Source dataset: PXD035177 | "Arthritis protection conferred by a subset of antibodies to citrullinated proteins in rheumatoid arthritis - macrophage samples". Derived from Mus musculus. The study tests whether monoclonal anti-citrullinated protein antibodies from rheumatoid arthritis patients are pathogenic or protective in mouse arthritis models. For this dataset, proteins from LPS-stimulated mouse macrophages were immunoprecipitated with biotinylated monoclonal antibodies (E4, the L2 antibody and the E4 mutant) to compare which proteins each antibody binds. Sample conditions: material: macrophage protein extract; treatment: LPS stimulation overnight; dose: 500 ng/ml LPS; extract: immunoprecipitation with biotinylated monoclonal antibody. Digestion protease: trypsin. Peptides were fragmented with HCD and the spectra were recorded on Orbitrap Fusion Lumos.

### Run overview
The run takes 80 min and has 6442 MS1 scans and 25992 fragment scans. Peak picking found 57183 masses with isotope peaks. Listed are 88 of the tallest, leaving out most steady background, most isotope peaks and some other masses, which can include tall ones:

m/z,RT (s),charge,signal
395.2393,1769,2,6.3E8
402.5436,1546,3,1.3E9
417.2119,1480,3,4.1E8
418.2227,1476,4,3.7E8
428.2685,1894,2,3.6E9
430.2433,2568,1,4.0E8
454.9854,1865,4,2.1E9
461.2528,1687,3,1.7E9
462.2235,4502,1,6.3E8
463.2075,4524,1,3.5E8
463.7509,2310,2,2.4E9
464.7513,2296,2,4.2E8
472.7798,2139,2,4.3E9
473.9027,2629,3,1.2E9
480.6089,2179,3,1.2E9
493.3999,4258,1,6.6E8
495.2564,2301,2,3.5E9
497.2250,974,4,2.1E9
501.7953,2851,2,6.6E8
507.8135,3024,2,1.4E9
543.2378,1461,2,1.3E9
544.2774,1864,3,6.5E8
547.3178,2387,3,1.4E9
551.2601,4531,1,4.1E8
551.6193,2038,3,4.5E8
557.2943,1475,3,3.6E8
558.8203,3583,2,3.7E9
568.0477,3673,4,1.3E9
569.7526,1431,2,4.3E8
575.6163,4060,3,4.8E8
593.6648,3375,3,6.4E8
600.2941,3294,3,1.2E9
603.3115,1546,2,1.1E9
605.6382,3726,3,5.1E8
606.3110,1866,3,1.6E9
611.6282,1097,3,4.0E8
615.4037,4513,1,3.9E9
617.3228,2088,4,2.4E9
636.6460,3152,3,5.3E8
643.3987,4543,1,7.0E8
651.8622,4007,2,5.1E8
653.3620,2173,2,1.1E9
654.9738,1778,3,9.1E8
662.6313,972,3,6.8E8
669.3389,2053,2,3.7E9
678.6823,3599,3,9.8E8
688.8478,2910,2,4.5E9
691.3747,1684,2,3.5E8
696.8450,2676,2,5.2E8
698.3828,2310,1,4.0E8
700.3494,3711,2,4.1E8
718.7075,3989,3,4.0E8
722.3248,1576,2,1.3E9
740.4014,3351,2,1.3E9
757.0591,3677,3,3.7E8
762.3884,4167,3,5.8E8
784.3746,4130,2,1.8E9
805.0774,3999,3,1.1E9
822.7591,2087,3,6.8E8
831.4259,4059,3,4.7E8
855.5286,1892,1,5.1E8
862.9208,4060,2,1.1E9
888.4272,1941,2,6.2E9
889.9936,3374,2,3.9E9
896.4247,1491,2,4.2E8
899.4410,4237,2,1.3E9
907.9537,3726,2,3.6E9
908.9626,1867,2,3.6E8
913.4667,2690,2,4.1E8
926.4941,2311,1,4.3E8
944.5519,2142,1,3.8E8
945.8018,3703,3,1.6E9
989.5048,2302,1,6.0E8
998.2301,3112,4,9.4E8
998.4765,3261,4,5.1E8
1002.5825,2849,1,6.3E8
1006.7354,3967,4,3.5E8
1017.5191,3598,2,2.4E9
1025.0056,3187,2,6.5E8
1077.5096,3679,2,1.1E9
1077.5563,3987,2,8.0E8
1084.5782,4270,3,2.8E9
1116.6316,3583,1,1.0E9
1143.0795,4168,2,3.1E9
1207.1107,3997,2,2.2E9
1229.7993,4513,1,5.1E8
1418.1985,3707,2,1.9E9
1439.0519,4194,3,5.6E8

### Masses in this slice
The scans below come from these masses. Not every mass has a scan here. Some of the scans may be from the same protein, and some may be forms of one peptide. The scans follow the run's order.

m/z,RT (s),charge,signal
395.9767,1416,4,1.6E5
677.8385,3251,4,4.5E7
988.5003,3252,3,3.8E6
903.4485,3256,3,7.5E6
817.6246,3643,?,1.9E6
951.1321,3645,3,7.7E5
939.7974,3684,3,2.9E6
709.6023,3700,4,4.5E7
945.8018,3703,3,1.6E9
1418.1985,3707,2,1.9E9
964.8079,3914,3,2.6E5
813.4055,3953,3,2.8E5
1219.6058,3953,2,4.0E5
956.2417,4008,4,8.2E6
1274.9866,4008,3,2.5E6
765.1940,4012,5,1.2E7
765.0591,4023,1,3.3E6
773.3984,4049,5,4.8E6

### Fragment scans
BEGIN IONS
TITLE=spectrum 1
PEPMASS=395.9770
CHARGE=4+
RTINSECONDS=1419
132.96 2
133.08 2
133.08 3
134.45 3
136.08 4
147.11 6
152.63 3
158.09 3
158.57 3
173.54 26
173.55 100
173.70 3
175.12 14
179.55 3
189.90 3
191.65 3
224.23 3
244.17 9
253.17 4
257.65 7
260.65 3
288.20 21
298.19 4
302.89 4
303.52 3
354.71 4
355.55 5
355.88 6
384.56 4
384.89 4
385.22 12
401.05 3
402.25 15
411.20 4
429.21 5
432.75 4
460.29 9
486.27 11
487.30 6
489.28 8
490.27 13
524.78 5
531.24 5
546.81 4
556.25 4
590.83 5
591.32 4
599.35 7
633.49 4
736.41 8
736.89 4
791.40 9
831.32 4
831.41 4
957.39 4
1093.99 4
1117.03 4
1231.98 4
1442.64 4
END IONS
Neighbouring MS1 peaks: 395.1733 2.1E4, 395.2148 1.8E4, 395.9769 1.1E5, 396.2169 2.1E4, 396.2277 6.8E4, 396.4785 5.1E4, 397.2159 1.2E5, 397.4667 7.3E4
Assigned peaks: y_1-NH3 = 158.09; y_1 = 175.12; b_2-NH3 = 253.17; y_2 = 288.20; b_3 = 385.22; y_3 = 402.25; b_7^2+ = 432.75; b_4 = 486.27; y_4 = 489.28; b_8^2+ = 490.27; b_9^2+ = 546.81; b_5 = 599.35; b_6 = 736.41
Plausible peptides: {"LRDTLHKDLSNIR": "99%"}

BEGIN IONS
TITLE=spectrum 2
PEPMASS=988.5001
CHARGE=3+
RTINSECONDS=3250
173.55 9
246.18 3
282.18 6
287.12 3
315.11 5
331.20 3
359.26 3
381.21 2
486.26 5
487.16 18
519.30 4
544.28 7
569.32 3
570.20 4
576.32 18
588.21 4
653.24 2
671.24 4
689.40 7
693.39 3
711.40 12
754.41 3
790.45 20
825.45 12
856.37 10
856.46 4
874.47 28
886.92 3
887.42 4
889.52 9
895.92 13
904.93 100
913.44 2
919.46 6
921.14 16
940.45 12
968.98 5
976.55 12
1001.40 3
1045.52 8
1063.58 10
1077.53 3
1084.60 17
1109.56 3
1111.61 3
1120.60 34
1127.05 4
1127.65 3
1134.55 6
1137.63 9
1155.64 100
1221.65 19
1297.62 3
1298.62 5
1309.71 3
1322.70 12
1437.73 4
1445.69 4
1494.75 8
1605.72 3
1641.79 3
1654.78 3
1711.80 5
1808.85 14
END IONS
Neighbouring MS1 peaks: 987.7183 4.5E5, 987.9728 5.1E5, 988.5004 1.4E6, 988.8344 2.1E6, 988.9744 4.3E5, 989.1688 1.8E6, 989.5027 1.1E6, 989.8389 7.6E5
Assigned peaks: y_2 = 246.18; internal-PLA = 282.18; internal-PGC(cam) = 315.11; b_3 = 331.20; y_3 = 359.26; internal-PPSV = 381.21; b_9^2+ = 486.26; internal-PGC(cam)GD = 487.16; y_4 = 519.30; internal-PPSVY = 544.28; b_11-H2O^2+ = 569.32; y_5 = 576.32; internal-PGC(cam)GDT = 588.21; y_6 = 689.40; b_7-H2O = 693.39; b_7 = 711.40; y_7 = 790.45; b_8-H2O = 856.46; b_8 = 874.47; y_8 = 889.52; y_18-H2O^2+ = 895.92; y_18^2+ = 904.93; b_18-H2O^2+ = 913.44; y_19^2+ = 940.45; y_9 = 976.55; y_21^2+ = 1045.52; y_10 = 1063.58; b_10 = 1084.60; y_11 = 1120.60; y_22^2+ = 1127.05; a_11 = 1127.65; b_11-H2O = 1137.63; b_11 = 1155.64; y_12 = 1221.65; b_13 = 1309.71; y_13 = 1322.70; y_14 = 1437.73; y_15 = 1494.75; b_16 = 1641.79; y_16 = 1654.78; y_17 = 1711.80; y_18 = 1808.85
Plausible peptides: {"KTTPPSVYPLAPGC(cam)GDTTGSSVTLGC(cam)LVK": "99%"}

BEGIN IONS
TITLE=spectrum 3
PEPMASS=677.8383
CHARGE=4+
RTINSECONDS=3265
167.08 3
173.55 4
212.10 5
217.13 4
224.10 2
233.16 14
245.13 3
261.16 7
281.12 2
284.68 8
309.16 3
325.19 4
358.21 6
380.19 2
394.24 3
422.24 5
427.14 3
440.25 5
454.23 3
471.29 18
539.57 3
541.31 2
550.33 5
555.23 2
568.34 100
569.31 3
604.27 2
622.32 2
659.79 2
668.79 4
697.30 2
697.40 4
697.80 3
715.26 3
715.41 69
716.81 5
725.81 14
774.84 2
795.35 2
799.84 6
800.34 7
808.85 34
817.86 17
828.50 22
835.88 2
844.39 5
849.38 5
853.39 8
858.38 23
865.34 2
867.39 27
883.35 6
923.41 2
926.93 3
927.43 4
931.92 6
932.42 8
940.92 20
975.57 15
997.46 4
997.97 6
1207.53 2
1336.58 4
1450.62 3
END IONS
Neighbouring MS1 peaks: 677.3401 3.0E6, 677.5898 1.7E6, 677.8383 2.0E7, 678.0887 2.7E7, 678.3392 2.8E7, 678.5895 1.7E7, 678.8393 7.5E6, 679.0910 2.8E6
Assigned peaks: internal-PN = 212.10; internal-FP-CO = 217.13; internal-FI-CO = 233.16; internal-FP = 245.13; internal-FI = 261.16; y_5^2+ = 284.68; internal-PPN = 309.16; internal-PNL = 325.19; y_6^2+ = 358.21; internal-PAPN = 380.19; internal-PPNI = 422.24; b_3 = 427.14; internal-PNLE = 454.23; y_4 = 471.29; b_4 = 555.23; y_5 = 568.34; b_10^2+ = 604.27; internal-PAPNLE = 622.32; b_11-H2O^2+ = 659.79; b_11^2+ = 668.79; b_12^2+ = 697.30; b_12^2+ isotope = 697.80; b_5 = 715.26; y_6 = 715.41; b_13-H2O^2+ = 716.81; b_13^2+ = 725.81; b_15-H2O^2+ = 808.85; b_15^2+ = 817.86; y_7 = 828.50; b_16-H2O^2+ = 858.38; b_7-H2O = 865.34; b_16^2+ = 867.39; b_7 = 883.35; b_17-H2O^2+ = 931.92; b_17-H2O^2+ isotope = 932.42; b_17^2+ = 940.92; y_8 = 975.57; b_18^2+ = 997.46; b_18^2+ isotope = 997.97; b_10 = 1207.53; b_11 = 1336.58; b_13 = 1450.62
Plausible peptides: {"EC(cam)HKC(cam)PAPNLEGGPSVFIFPPNIK": "99%"}

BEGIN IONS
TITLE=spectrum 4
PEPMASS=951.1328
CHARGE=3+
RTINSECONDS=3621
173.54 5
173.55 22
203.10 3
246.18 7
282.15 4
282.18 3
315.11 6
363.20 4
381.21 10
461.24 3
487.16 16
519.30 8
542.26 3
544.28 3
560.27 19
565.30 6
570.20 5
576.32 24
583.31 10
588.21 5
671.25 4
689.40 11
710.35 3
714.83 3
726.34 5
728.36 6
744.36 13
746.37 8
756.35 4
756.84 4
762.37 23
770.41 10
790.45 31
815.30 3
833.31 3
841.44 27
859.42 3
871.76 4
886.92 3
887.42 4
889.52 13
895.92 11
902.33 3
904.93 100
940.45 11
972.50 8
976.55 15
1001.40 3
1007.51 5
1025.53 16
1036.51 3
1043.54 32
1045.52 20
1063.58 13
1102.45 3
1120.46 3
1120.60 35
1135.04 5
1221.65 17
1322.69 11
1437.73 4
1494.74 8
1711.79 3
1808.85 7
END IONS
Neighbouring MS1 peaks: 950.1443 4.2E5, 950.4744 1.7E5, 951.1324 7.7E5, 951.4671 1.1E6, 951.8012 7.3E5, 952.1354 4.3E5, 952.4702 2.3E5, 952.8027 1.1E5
Compared with scan 2, the neutral mass is about 112.10 Da lighter. Shared peaks include that scan's y_12, y_13, y_14, y_15, y_17, y_18, y_18^2+ and y_19^2+. Moved by the same mass: scan 2's b_10 to 972.50 (b_9 here), b_11 to 1043.54 (b_10 here).
Assigned peaks: b_2 = 203.10; y_2 = 246.18; b_3-H2O = 282.15; internal-LAP = 282.18; internal-PGC(cam) = 315.11; internal-PPSV = 381.21; internal-YP(ox)LA = 461.24; internal-PGC(cam)GD = 487.16; y_4 = 519.30; internal-PPSVY = 544.28; internal-PSVYP(ox) = 560.27; b_6-H2O = 565.30; y_5 = 576.32; b_6 = 583.31; internal-PGC(cam)GDT = 588.21; y_6 = 689.40; b_7-H2O = 728.36; b_7 = 746.37; y_7 = 790.45; b_8 = 859.42; y_8 = 889.52; y_18-H2O^2+ = 895.92; y_18^2+ = 904.93; y_19^2+ = 940.45; b_9 = 972.50; y_9 = 976.55; b_10-H2O = 1025.53; b_10 = 1043.54; y_10 = 1063.58; y_11 = 1120.60; y_22^2+ = 1135.04; y_12 = 1221.65; y_13 = 1322.69; y_14 = 1437.73; y_15 = 1494.74; y_17 = 1711.79; y_18 = 1808.85
Plausible peptides: {"TTPPSVYP(ox)LAPGC(cam)GDTTGSSVTLGC(cam)LVK": "60%"}

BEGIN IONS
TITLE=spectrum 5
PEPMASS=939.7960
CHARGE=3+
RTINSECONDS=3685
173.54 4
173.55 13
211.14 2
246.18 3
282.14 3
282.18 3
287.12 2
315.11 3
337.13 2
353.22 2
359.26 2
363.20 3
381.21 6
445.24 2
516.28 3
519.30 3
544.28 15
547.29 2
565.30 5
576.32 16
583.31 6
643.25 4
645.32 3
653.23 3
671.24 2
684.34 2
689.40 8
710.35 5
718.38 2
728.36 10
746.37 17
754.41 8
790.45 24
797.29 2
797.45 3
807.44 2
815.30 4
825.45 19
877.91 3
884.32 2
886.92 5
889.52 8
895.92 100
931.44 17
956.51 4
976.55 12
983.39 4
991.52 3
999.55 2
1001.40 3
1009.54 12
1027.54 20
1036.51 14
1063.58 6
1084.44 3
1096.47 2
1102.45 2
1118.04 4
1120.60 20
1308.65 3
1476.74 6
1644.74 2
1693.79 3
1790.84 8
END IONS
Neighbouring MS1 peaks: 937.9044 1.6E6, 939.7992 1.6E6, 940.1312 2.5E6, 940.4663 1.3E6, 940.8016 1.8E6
Compared with scan 2, this peptide measures about 146.11 Da lighter. Recurring here: that scan's y_4, y_5, y_6, y_7, y_8, y_9, y_10 and y_11.
Assigned peaks: internal-PL = 211.14; y_2 = 246.18; b_3-H2O = 282.14; internal-PLA = 282.18; internal-PGC(cam) = 315.11; y_3 = 359.26; internal-PPSV = 381.21; internal-YPLA = 445.24; y_4 = 519.30; internal-PPSVY = 544.28; b_6-H2O = 565.30; y_5 = 576.32; b_6 = 583.31; y_6 = 689.40; a_7 = 718.38; b_7-H2O = 728.36; b_7 = 746.37; y_7 = 790.45; y_18-H2O^2+ = 886.92; y_8 = 889.52; y_18^2+ = 895.92; y_19^2+ = 931.44; b_9 = 956.51; y_9 = 976.55; a_10 = 999.55; b_10-H2O = 1009.54; b_10 = 1027.54; y_21^2+ = 1036.51; y_10 = 1063.58; y_22^2+ = 1118.04; y_11 = 1120.60; y_15 = 1476.74; y_17 = 1693.79; y_18 = 1790.84
Plausible peptides: {"TTPPSVYPLAPGC(cam)GD(-h2o)TTGSSVTLGC(cam)LVK": "50%", "TTPPSVYPLAPGC(cam)GDT(-h2o)TGSSVTLGC(cam)LVK": "20%", "TTPPSVYPLAPGC(cam)GDTT(-h2o)GSSVTLGC(cam)LVK": "15%"}

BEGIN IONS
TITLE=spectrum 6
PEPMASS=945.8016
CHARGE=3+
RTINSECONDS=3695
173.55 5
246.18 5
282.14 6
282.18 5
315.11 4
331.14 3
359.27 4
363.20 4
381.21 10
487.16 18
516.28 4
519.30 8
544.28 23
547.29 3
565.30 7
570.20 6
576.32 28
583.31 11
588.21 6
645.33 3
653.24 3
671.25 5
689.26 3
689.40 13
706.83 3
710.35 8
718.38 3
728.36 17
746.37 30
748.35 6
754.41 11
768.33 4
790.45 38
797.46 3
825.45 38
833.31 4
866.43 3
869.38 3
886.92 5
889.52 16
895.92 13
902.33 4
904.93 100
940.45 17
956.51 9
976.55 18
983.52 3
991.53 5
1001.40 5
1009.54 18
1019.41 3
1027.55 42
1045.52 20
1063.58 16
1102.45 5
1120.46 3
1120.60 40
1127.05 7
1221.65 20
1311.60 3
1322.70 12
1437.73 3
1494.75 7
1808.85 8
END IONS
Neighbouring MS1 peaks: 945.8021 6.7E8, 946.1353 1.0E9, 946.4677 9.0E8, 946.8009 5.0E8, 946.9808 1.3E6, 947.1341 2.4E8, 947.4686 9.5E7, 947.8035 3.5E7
Against scan 2, this peptide measures about 128.10 Da lighter. Shared peaks include that scan's y_13, y_14, y_15, y_18, y_18^2+, y_19^2+, y_21^2+ and y_22^2+. Shifted by that mass: scan 2's b_7 to 583.31 (b_6 here), b_8 to 746.37 (b_7 here), b_10 to 956.51 (b_9 here), b_11 to 1027.55 (b_10 here).
Assigned peaks: y_2 = 246.18; b_3-H2O = 282.14; internal-PLA = 282.18; internal-PGC(cam) = 315.11; internal-LGC(cam) = 331.14; y_3 = 359.27; internal-PPSV = 381.21; internal-PGC(cam)GD = 487.16; y_4 = 519.30; internal-PPSVY = 544.28; b_6-H2O = 565.30; y_5 = 576.32; b_6 = 583.31; internal-PGC(cam)GDT = 588.21; y_6 = 689.40; a_7 = 718.38; b_7-H2O = 728.36; b_7 = 746.37; y_7 = 790.45; y_8 = 889.52; y_18-H2O^2+ = 895.92; y_18^2+ = 904.93; y_19^2+ = 940.45; b_9 = 956.51; y_9 = 976.55; b_10-H2O = 1009.54; b_10 = 1027.55; y_21^2+ = 1045.52; y_10 = 1063.58; y_11 = 1120.60; y_22^2+ = 1127.05; y_12 = 1221.65; y_13 = 1322.70; y_14 = 1437.73; y_15 = 1494.75; y_18 = 1808.85
Plausible peptides: {"TTPPSVYPLAPGC(cam)GDTTGSSVTLGC(cam)LVK": "99%"}

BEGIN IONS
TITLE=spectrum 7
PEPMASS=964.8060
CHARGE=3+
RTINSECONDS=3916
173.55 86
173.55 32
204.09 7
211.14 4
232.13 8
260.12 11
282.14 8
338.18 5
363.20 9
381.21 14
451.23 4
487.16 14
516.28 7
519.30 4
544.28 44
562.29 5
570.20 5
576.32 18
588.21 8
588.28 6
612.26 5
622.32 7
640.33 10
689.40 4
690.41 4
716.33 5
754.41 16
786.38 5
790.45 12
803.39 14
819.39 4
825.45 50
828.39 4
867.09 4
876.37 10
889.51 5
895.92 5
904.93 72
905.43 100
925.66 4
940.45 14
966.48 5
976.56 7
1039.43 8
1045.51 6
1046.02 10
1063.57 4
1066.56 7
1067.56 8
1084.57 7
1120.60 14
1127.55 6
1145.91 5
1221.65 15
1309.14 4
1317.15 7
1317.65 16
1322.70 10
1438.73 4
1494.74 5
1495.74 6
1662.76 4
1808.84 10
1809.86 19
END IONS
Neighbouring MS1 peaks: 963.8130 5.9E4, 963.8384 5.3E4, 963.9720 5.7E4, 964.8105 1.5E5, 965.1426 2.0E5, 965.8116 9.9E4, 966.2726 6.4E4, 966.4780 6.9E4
Assigned peaks: a_2 = 232.13; b_2 = 260.12; internal-PPS = 282.14; internal-PPSV = 381.21; internal-PGC(cam)GD = 487.16; y_4 = 519.30; internal-PPSVY = 544.28; y_5 = 576.32; internal-PGC(cam)GDT = 588.21; b_6-H2O = 622.32; b_6 = 640.33; y_6 = 689.40; y_7 = 790.45; b_7 = 803.39; y_16-NH3^2+ = 819.39; y_8 = 889.51; y_18-H2O^2+ = 895.92; y_18^2+ = 904.93; y_18^2+ isotope = 905.43; y_19^2+ = 940.45; y_9 = 976.56; y_21^2+ = 1045.51; y_21^2+ isotope = 1046.02; y_10 = 1063.57; b_10-H2O = 1066.56; b_10-H2O isotope = 1067.56; b_10 = 1084.57; y_11 = 1120.60; y_12 = 1221.65; y_26^2+ = 1317.15; y_26^2+ isotope = 1317.65; y_13 = 1322.70; y_15 = 1494.74; y_15 isotope = 1495.74; y_18 = 1808.84; y_18 isotope = 1809.86
Plausible peptides: {"(cam)-TTPPSVYPLAPGC(cam)GDTTGSSVTLGC(cam)LVK": "45%"}

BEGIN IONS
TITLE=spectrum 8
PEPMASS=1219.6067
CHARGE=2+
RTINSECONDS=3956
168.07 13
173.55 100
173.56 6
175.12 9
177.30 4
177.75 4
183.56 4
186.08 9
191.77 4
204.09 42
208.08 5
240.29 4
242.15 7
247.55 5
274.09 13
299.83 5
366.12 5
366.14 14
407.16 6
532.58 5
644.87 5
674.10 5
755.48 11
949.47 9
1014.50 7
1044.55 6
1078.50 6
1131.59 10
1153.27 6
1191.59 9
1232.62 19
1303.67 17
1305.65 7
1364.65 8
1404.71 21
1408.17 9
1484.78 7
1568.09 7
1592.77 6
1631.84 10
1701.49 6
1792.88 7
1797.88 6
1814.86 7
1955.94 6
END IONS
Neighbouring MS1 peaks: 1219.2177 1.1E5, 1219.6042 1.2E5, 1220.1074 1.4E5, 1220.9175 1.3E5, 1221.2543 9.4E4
Assigned peaks: y_1 = 175.12; b_2 = 242.15; y_7 = 755.48; y_9 = 1044.55; y_10 = 1131.59; y_11 = 1232.62; y_12 = 1303.67; y_13 = 1404.71; y_15 = 1631.84
Plausible peptides: {"LQLEYC(cam)NLTATSC(cam)EPLASVLR": "90%"}

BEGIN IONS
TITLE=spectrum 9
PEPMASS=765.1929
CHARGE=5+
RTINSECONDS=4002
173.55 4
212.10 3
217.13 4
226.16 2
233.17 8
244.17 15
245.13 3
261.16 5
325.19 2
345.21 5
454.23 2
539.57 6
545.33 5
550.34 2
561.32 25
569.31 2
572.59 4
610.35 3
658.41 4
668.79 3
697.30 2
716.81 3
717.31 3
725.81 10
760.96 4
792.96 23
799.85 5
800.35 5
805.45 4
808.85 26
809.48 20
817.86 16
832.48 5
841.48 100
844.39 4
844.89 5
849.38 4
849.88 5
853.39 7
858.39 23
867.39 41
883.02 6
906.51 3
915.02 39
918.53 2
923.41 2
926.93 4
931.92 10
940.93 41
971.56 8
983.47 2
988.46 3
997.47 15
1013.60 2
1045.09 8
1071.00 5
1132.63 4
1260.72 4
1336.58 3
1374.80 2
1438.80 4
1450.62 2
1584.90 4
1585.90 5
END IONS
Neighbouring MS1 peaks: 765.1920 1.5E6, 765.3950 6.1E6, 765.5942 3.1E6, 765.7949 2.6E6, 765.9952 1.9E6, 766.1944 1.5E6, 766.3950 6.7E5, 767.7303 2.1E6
Compared with scan 3, the neutral mass is about 1113.60 Da heavier. The peaks in common include scan 3's b_11^2+, b_12^2+, b_13, b_13^2+, b_15^2+, b_16^2+, b_17^2+ and b_18^2+. Shifted by that mass, divided by the ion's charge: scan 3's y_4 to 1584.90 (y_14 here), y_5^2+ to 841.48 (y_15^2+ here), y_6^2+ to 915.02 (y_16^2+ here).
Assigned peaks: internal-PN = 212.10; internal-FP-CO = 217.13; y_2-H2O = 226.16; internal-FI-CO = 233.17; y_2 = 244.17; internal-FP = 245.13; internal-FI = 261.16; internal-PNL = 325.19; y_3 = 345.21; internal-PNLE = 454.23; y_5 = 545.33; internal-PPNIK = 550.34; y_15^3+ = 561.32; y_16^3+ = 610.35; y_6 = 658.41; b_11^2+ = 668.79; b_12^2+ = 697.30; b_13-H2O^2+ = 716.81; b_13-H2O^2+ isotope = 717.31; b_13^2+ = 725.81; y_14-CH4SO^2+ = 760.96; y_14^2+ = 792.96; y_7 = 805.45; b_15-H2O^2+ = 808.85; y_15-CH4SO^2+ = 809.48; b_15^2+ = 817.86; y_15-H2O^2+ = 832.48; y_15^2+ = 841.48; b_16-H2O^2+ = 858.39; b_16^2+ = 867.39; y_16-CH4SO^2+ = 883.02; y_16^2+ = 915.02; y_8 = 918.53; b_17-H2O^2+ = 931.92; b_17^2+ = 940.93; y_17^2+ = 971.56; b_18-H2O^2+ = 988.46; b_18^2+ = 997.47; y_18^2+ = 1045.09; b_19^2+ = 1071.00; y_10 = 1132.63; y_11 = 1260.72; b_11 = 1336.58; b_13 = 1450.62; y_14 = 1584.90; y_14 isotope = 1585.90
Plausible peptides: {"EC(cam)HKC(cam)PAPNLEGGPSVFIFPPNIKDVLM(ox)ISLTPK": "99%"}

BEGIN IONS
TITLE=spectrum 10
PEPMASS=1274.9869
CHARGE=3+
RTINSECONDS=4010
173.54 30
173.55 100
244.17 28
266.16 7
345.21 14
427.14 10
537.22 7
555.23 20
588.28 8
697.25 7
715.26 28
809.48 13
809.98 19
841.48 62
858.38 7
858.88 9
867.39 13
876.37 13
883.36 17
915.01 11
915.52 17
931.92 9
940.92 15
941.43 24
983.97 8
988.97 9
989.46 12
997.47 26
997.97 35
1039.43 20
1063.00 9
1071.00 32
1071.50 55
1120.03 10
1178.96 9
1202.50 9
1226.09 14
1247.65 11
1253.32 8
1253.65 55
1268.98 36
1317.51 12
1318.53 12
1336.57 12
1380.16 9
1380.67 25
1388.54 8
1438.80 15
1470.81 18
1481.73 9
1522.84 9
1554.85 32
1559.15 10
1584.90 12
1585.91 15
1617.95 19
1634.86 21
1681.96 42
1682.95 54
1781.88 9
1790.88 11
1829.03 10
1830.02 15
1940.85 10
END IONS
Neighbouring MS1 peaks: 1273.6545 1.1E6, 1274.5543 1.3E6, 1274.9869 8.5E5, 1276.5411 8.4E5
Assigned peaks: y_2 = 244.17; y_3 = 345.21; b_3 = 427.14; b_4-H2O = 537.22; b_4 = 555.23; b_5-H2O = 697.25; b_5 = 715.26; y_15-CH4SO^2+ = 809.48; y_15-CH4SO^2+ isotope = 809.98; y_15^2+ = 841.48; b_16-H2O^2+ = 858.38; b_16-NH3^2+ = 858.88; b_16^2+ = 867.39; b_7 = 883.36; y_16^2+ = 915.01; y_16^2+ isotope = 915.52; b_17-H2O^2+ = 931.92; b_17^2+ = 940.92; b_17^2+ isotope = 941.43; b_18^2+ = 997.47; b_18^2+ isotope = 997.97; b_19^2+ = 1071.00; b_19^2+ isotope = 1071.50; precursor-CH4SO^3+ = 1253.32; precursor-CH4SO^3+ isotope = 1253.65; precursor-NH3^3+ = 1268.98; b_11 = 1336.57; y_14 = 1584.90; y_14 isotope = 1585.91; y_15-CH4SO = 1617.95; y_15 = 1681.96; y_15 isotope = 1682.95; y_16 = 1829.03
Plausible peptides: {"EC(cam)HKC(cam)PAPNLEGGPSVFIFPPNIKDVLM(ox)ISLTPK via the M+1 peak": "90%"}

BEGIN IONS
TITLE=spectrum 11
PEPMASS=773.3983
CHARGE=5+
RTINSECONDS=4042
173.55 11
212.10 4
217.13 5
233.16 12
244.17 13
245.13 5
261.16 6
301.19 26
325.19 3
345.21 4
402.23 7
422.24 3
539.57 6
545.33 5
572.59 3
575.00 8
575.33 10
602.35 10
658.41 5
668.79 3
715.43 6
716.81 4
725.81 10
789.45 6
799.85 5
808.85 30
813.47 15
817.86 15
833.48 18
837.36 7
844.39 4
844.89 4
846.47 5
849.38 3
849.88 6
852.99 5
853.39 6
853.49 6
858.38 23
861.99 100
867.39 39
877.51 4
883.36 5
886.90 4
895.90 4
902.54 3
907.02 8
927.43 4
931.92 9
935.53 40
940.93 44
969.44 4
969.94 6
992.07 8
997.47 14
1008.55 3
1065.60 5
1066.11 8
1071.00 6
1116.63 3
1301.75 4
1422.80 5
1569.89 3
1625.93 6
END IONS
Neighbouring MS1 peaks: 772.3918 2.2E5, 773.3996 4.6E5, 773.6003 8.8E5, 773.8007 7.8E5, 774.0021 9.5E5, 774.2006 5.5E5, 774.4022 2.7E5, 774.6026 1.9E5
Relative to scan 9, the neutral mass is about 41.03 Da heavier. Shared peaks include scan 9's b_16^2+, b_17^2+, b_18^2+, b_19^2+, y_2, y_3, y_5 and y_6. Shifted by that mass, divided by the ion's charge: that scan's y_11 to 1301.75, y_14 to 1625.93, y_14^2+ to 813.47, y_15^2+ to 861.99, y_15^3+ to 575.00.
Assigned peaks: internal-PN = 212.10; internal-FP-CO = 217.13; internal-FI-CO = 233.16; y_2 = 244.17; internal-FP = 245.13; internal-FI = 261.16; internal-PNL = 325.19; y_3 = 345.21; internal-PPNI = 422.24; y_5 = 545.33; y_15^3+ = 575.00; y_15^3+ isotope = 575.33; y_6 = 658.41; b_11^2+ = 668.79; b_13-H2O^2+ = 716.81; b_13^2+ = 725.81; y_7 = 789.45; b_15-H2O^2+ = 808.85; y_14^2+ = 813.47; b_15^2+ = 817.86; y_15-H2O^2+ = 852.99; y_15-H2O^2+ isotope = 853.49; b_16-H2O^2+ = 858.38; y_15^2+ = 861.99; b_16^2+ = 867.39; b_7 = 883.36; y_8 = 902.54; b_17-H2O^2+ = 931.92; y_16^2+ = 935.53; b_17^2+ = 940.93; y_17^2+ = 992.07; b_18^2+ = 997.47; y_18^2+ = 1065.60; y_18^2+ isotope = 1066.11; b_19^2+ = 1071.00; y_10 = 1116.63; y_11 = 1301.75; y_14 = 1625.93
Plausible peptides: {"EC(cam)HKC(cam)PAPNLEGGPSVFIFPPNIK(cam)DVLMISLTPK": "70%"}

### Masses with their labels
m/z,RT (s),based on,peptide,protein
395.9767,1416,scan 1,LRDTLHKDLSNIR,Irgm1
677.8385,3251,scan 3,EC(cam)HKC(cam)PAPNLEGGPSVFIFPPNIK,Ighg2b
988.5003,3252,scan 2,KTTPPSVYPLAPGC(cam)GDTTGSSVTLGC(cam)LVK,Ighg2b
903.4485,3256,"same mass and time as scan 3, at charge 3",EC(cam)HKC(cam)PAPNLEGGPSVFIFPPNIK,Ighg2b
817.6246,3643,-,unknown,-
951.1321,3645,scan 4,TTPPSVYP(ox)LAPGC(cam)GDTTGSSVTLGC(cam)LVK (uncertain),"Ighg2b, if the peptide is right"
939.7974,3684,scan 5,TTPPSVYPLAPGC(cam)GD(-h2o)TTGSSVTLGC(cam)LVK (site uncertain),Ighg2b
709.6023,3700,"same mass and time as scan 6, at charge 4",TTPPSVYPLAPGC(cam)GDTTGSSVTLGC(cam)LVK,Ighg2b
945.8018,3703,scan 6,TTPPSVYPLAPGC(cam)GDTTGSSVTLGC(cam)LVK,Ighg2b
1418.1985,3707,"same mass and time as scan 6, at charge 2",TTPPSVYPLAPGC(cam)GDTTGSSVTLGC(cam)LVK,Ighg2b
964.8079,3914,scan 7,(cam)-TTPPSVYPLAPGC(cam)GDTTGSSVTLGC(cam)LVK (only a guess),"Ighg2b, if the peptide is right"
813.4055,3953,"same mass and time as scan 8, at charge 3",LQLEYC(cam)NLTATSC(cam)EPLASVLR,Rnh1
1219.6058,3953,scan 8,LQLEYC(cam)NLTATSC(cam)EPLASVLR,Rnh1
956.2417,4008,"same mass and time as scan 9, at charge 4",EC(cam)HKC(cam)PAPNLEGGPSVFIFPPNIKDVLM(ox)ISLTPK,Ighg2b
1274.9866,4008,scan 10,EC(cam)HKC(cam)PAPNLEGGPSVFIFPPNIKDVLM(ox)ISLTPK via the M+1 peak,Ighg2b
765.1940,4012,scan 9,EC(cam)HKC(cam)PAPNLEGGPSVFIFPPNIKDVLM(ox)ISLTPK,Ighg2b
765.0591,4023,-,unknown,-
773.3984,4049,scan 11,EC(cam)HKC(cam)PAPNLEGGPSVFIFPPNIK(cam)DVLMISLTPK (uncertain),"Ighg2b, if the peptide is right"

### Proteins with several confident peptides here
- Scans 2, 3, 5, 6, 9 and 10: 4 peptides of Immunoglobulin heavy constant gamma 2B (Ighg2b, P01867). These scans cover residues 1-29 and 113-146 of its 404 residues. Scans 4, 7 and 11 may belong here too.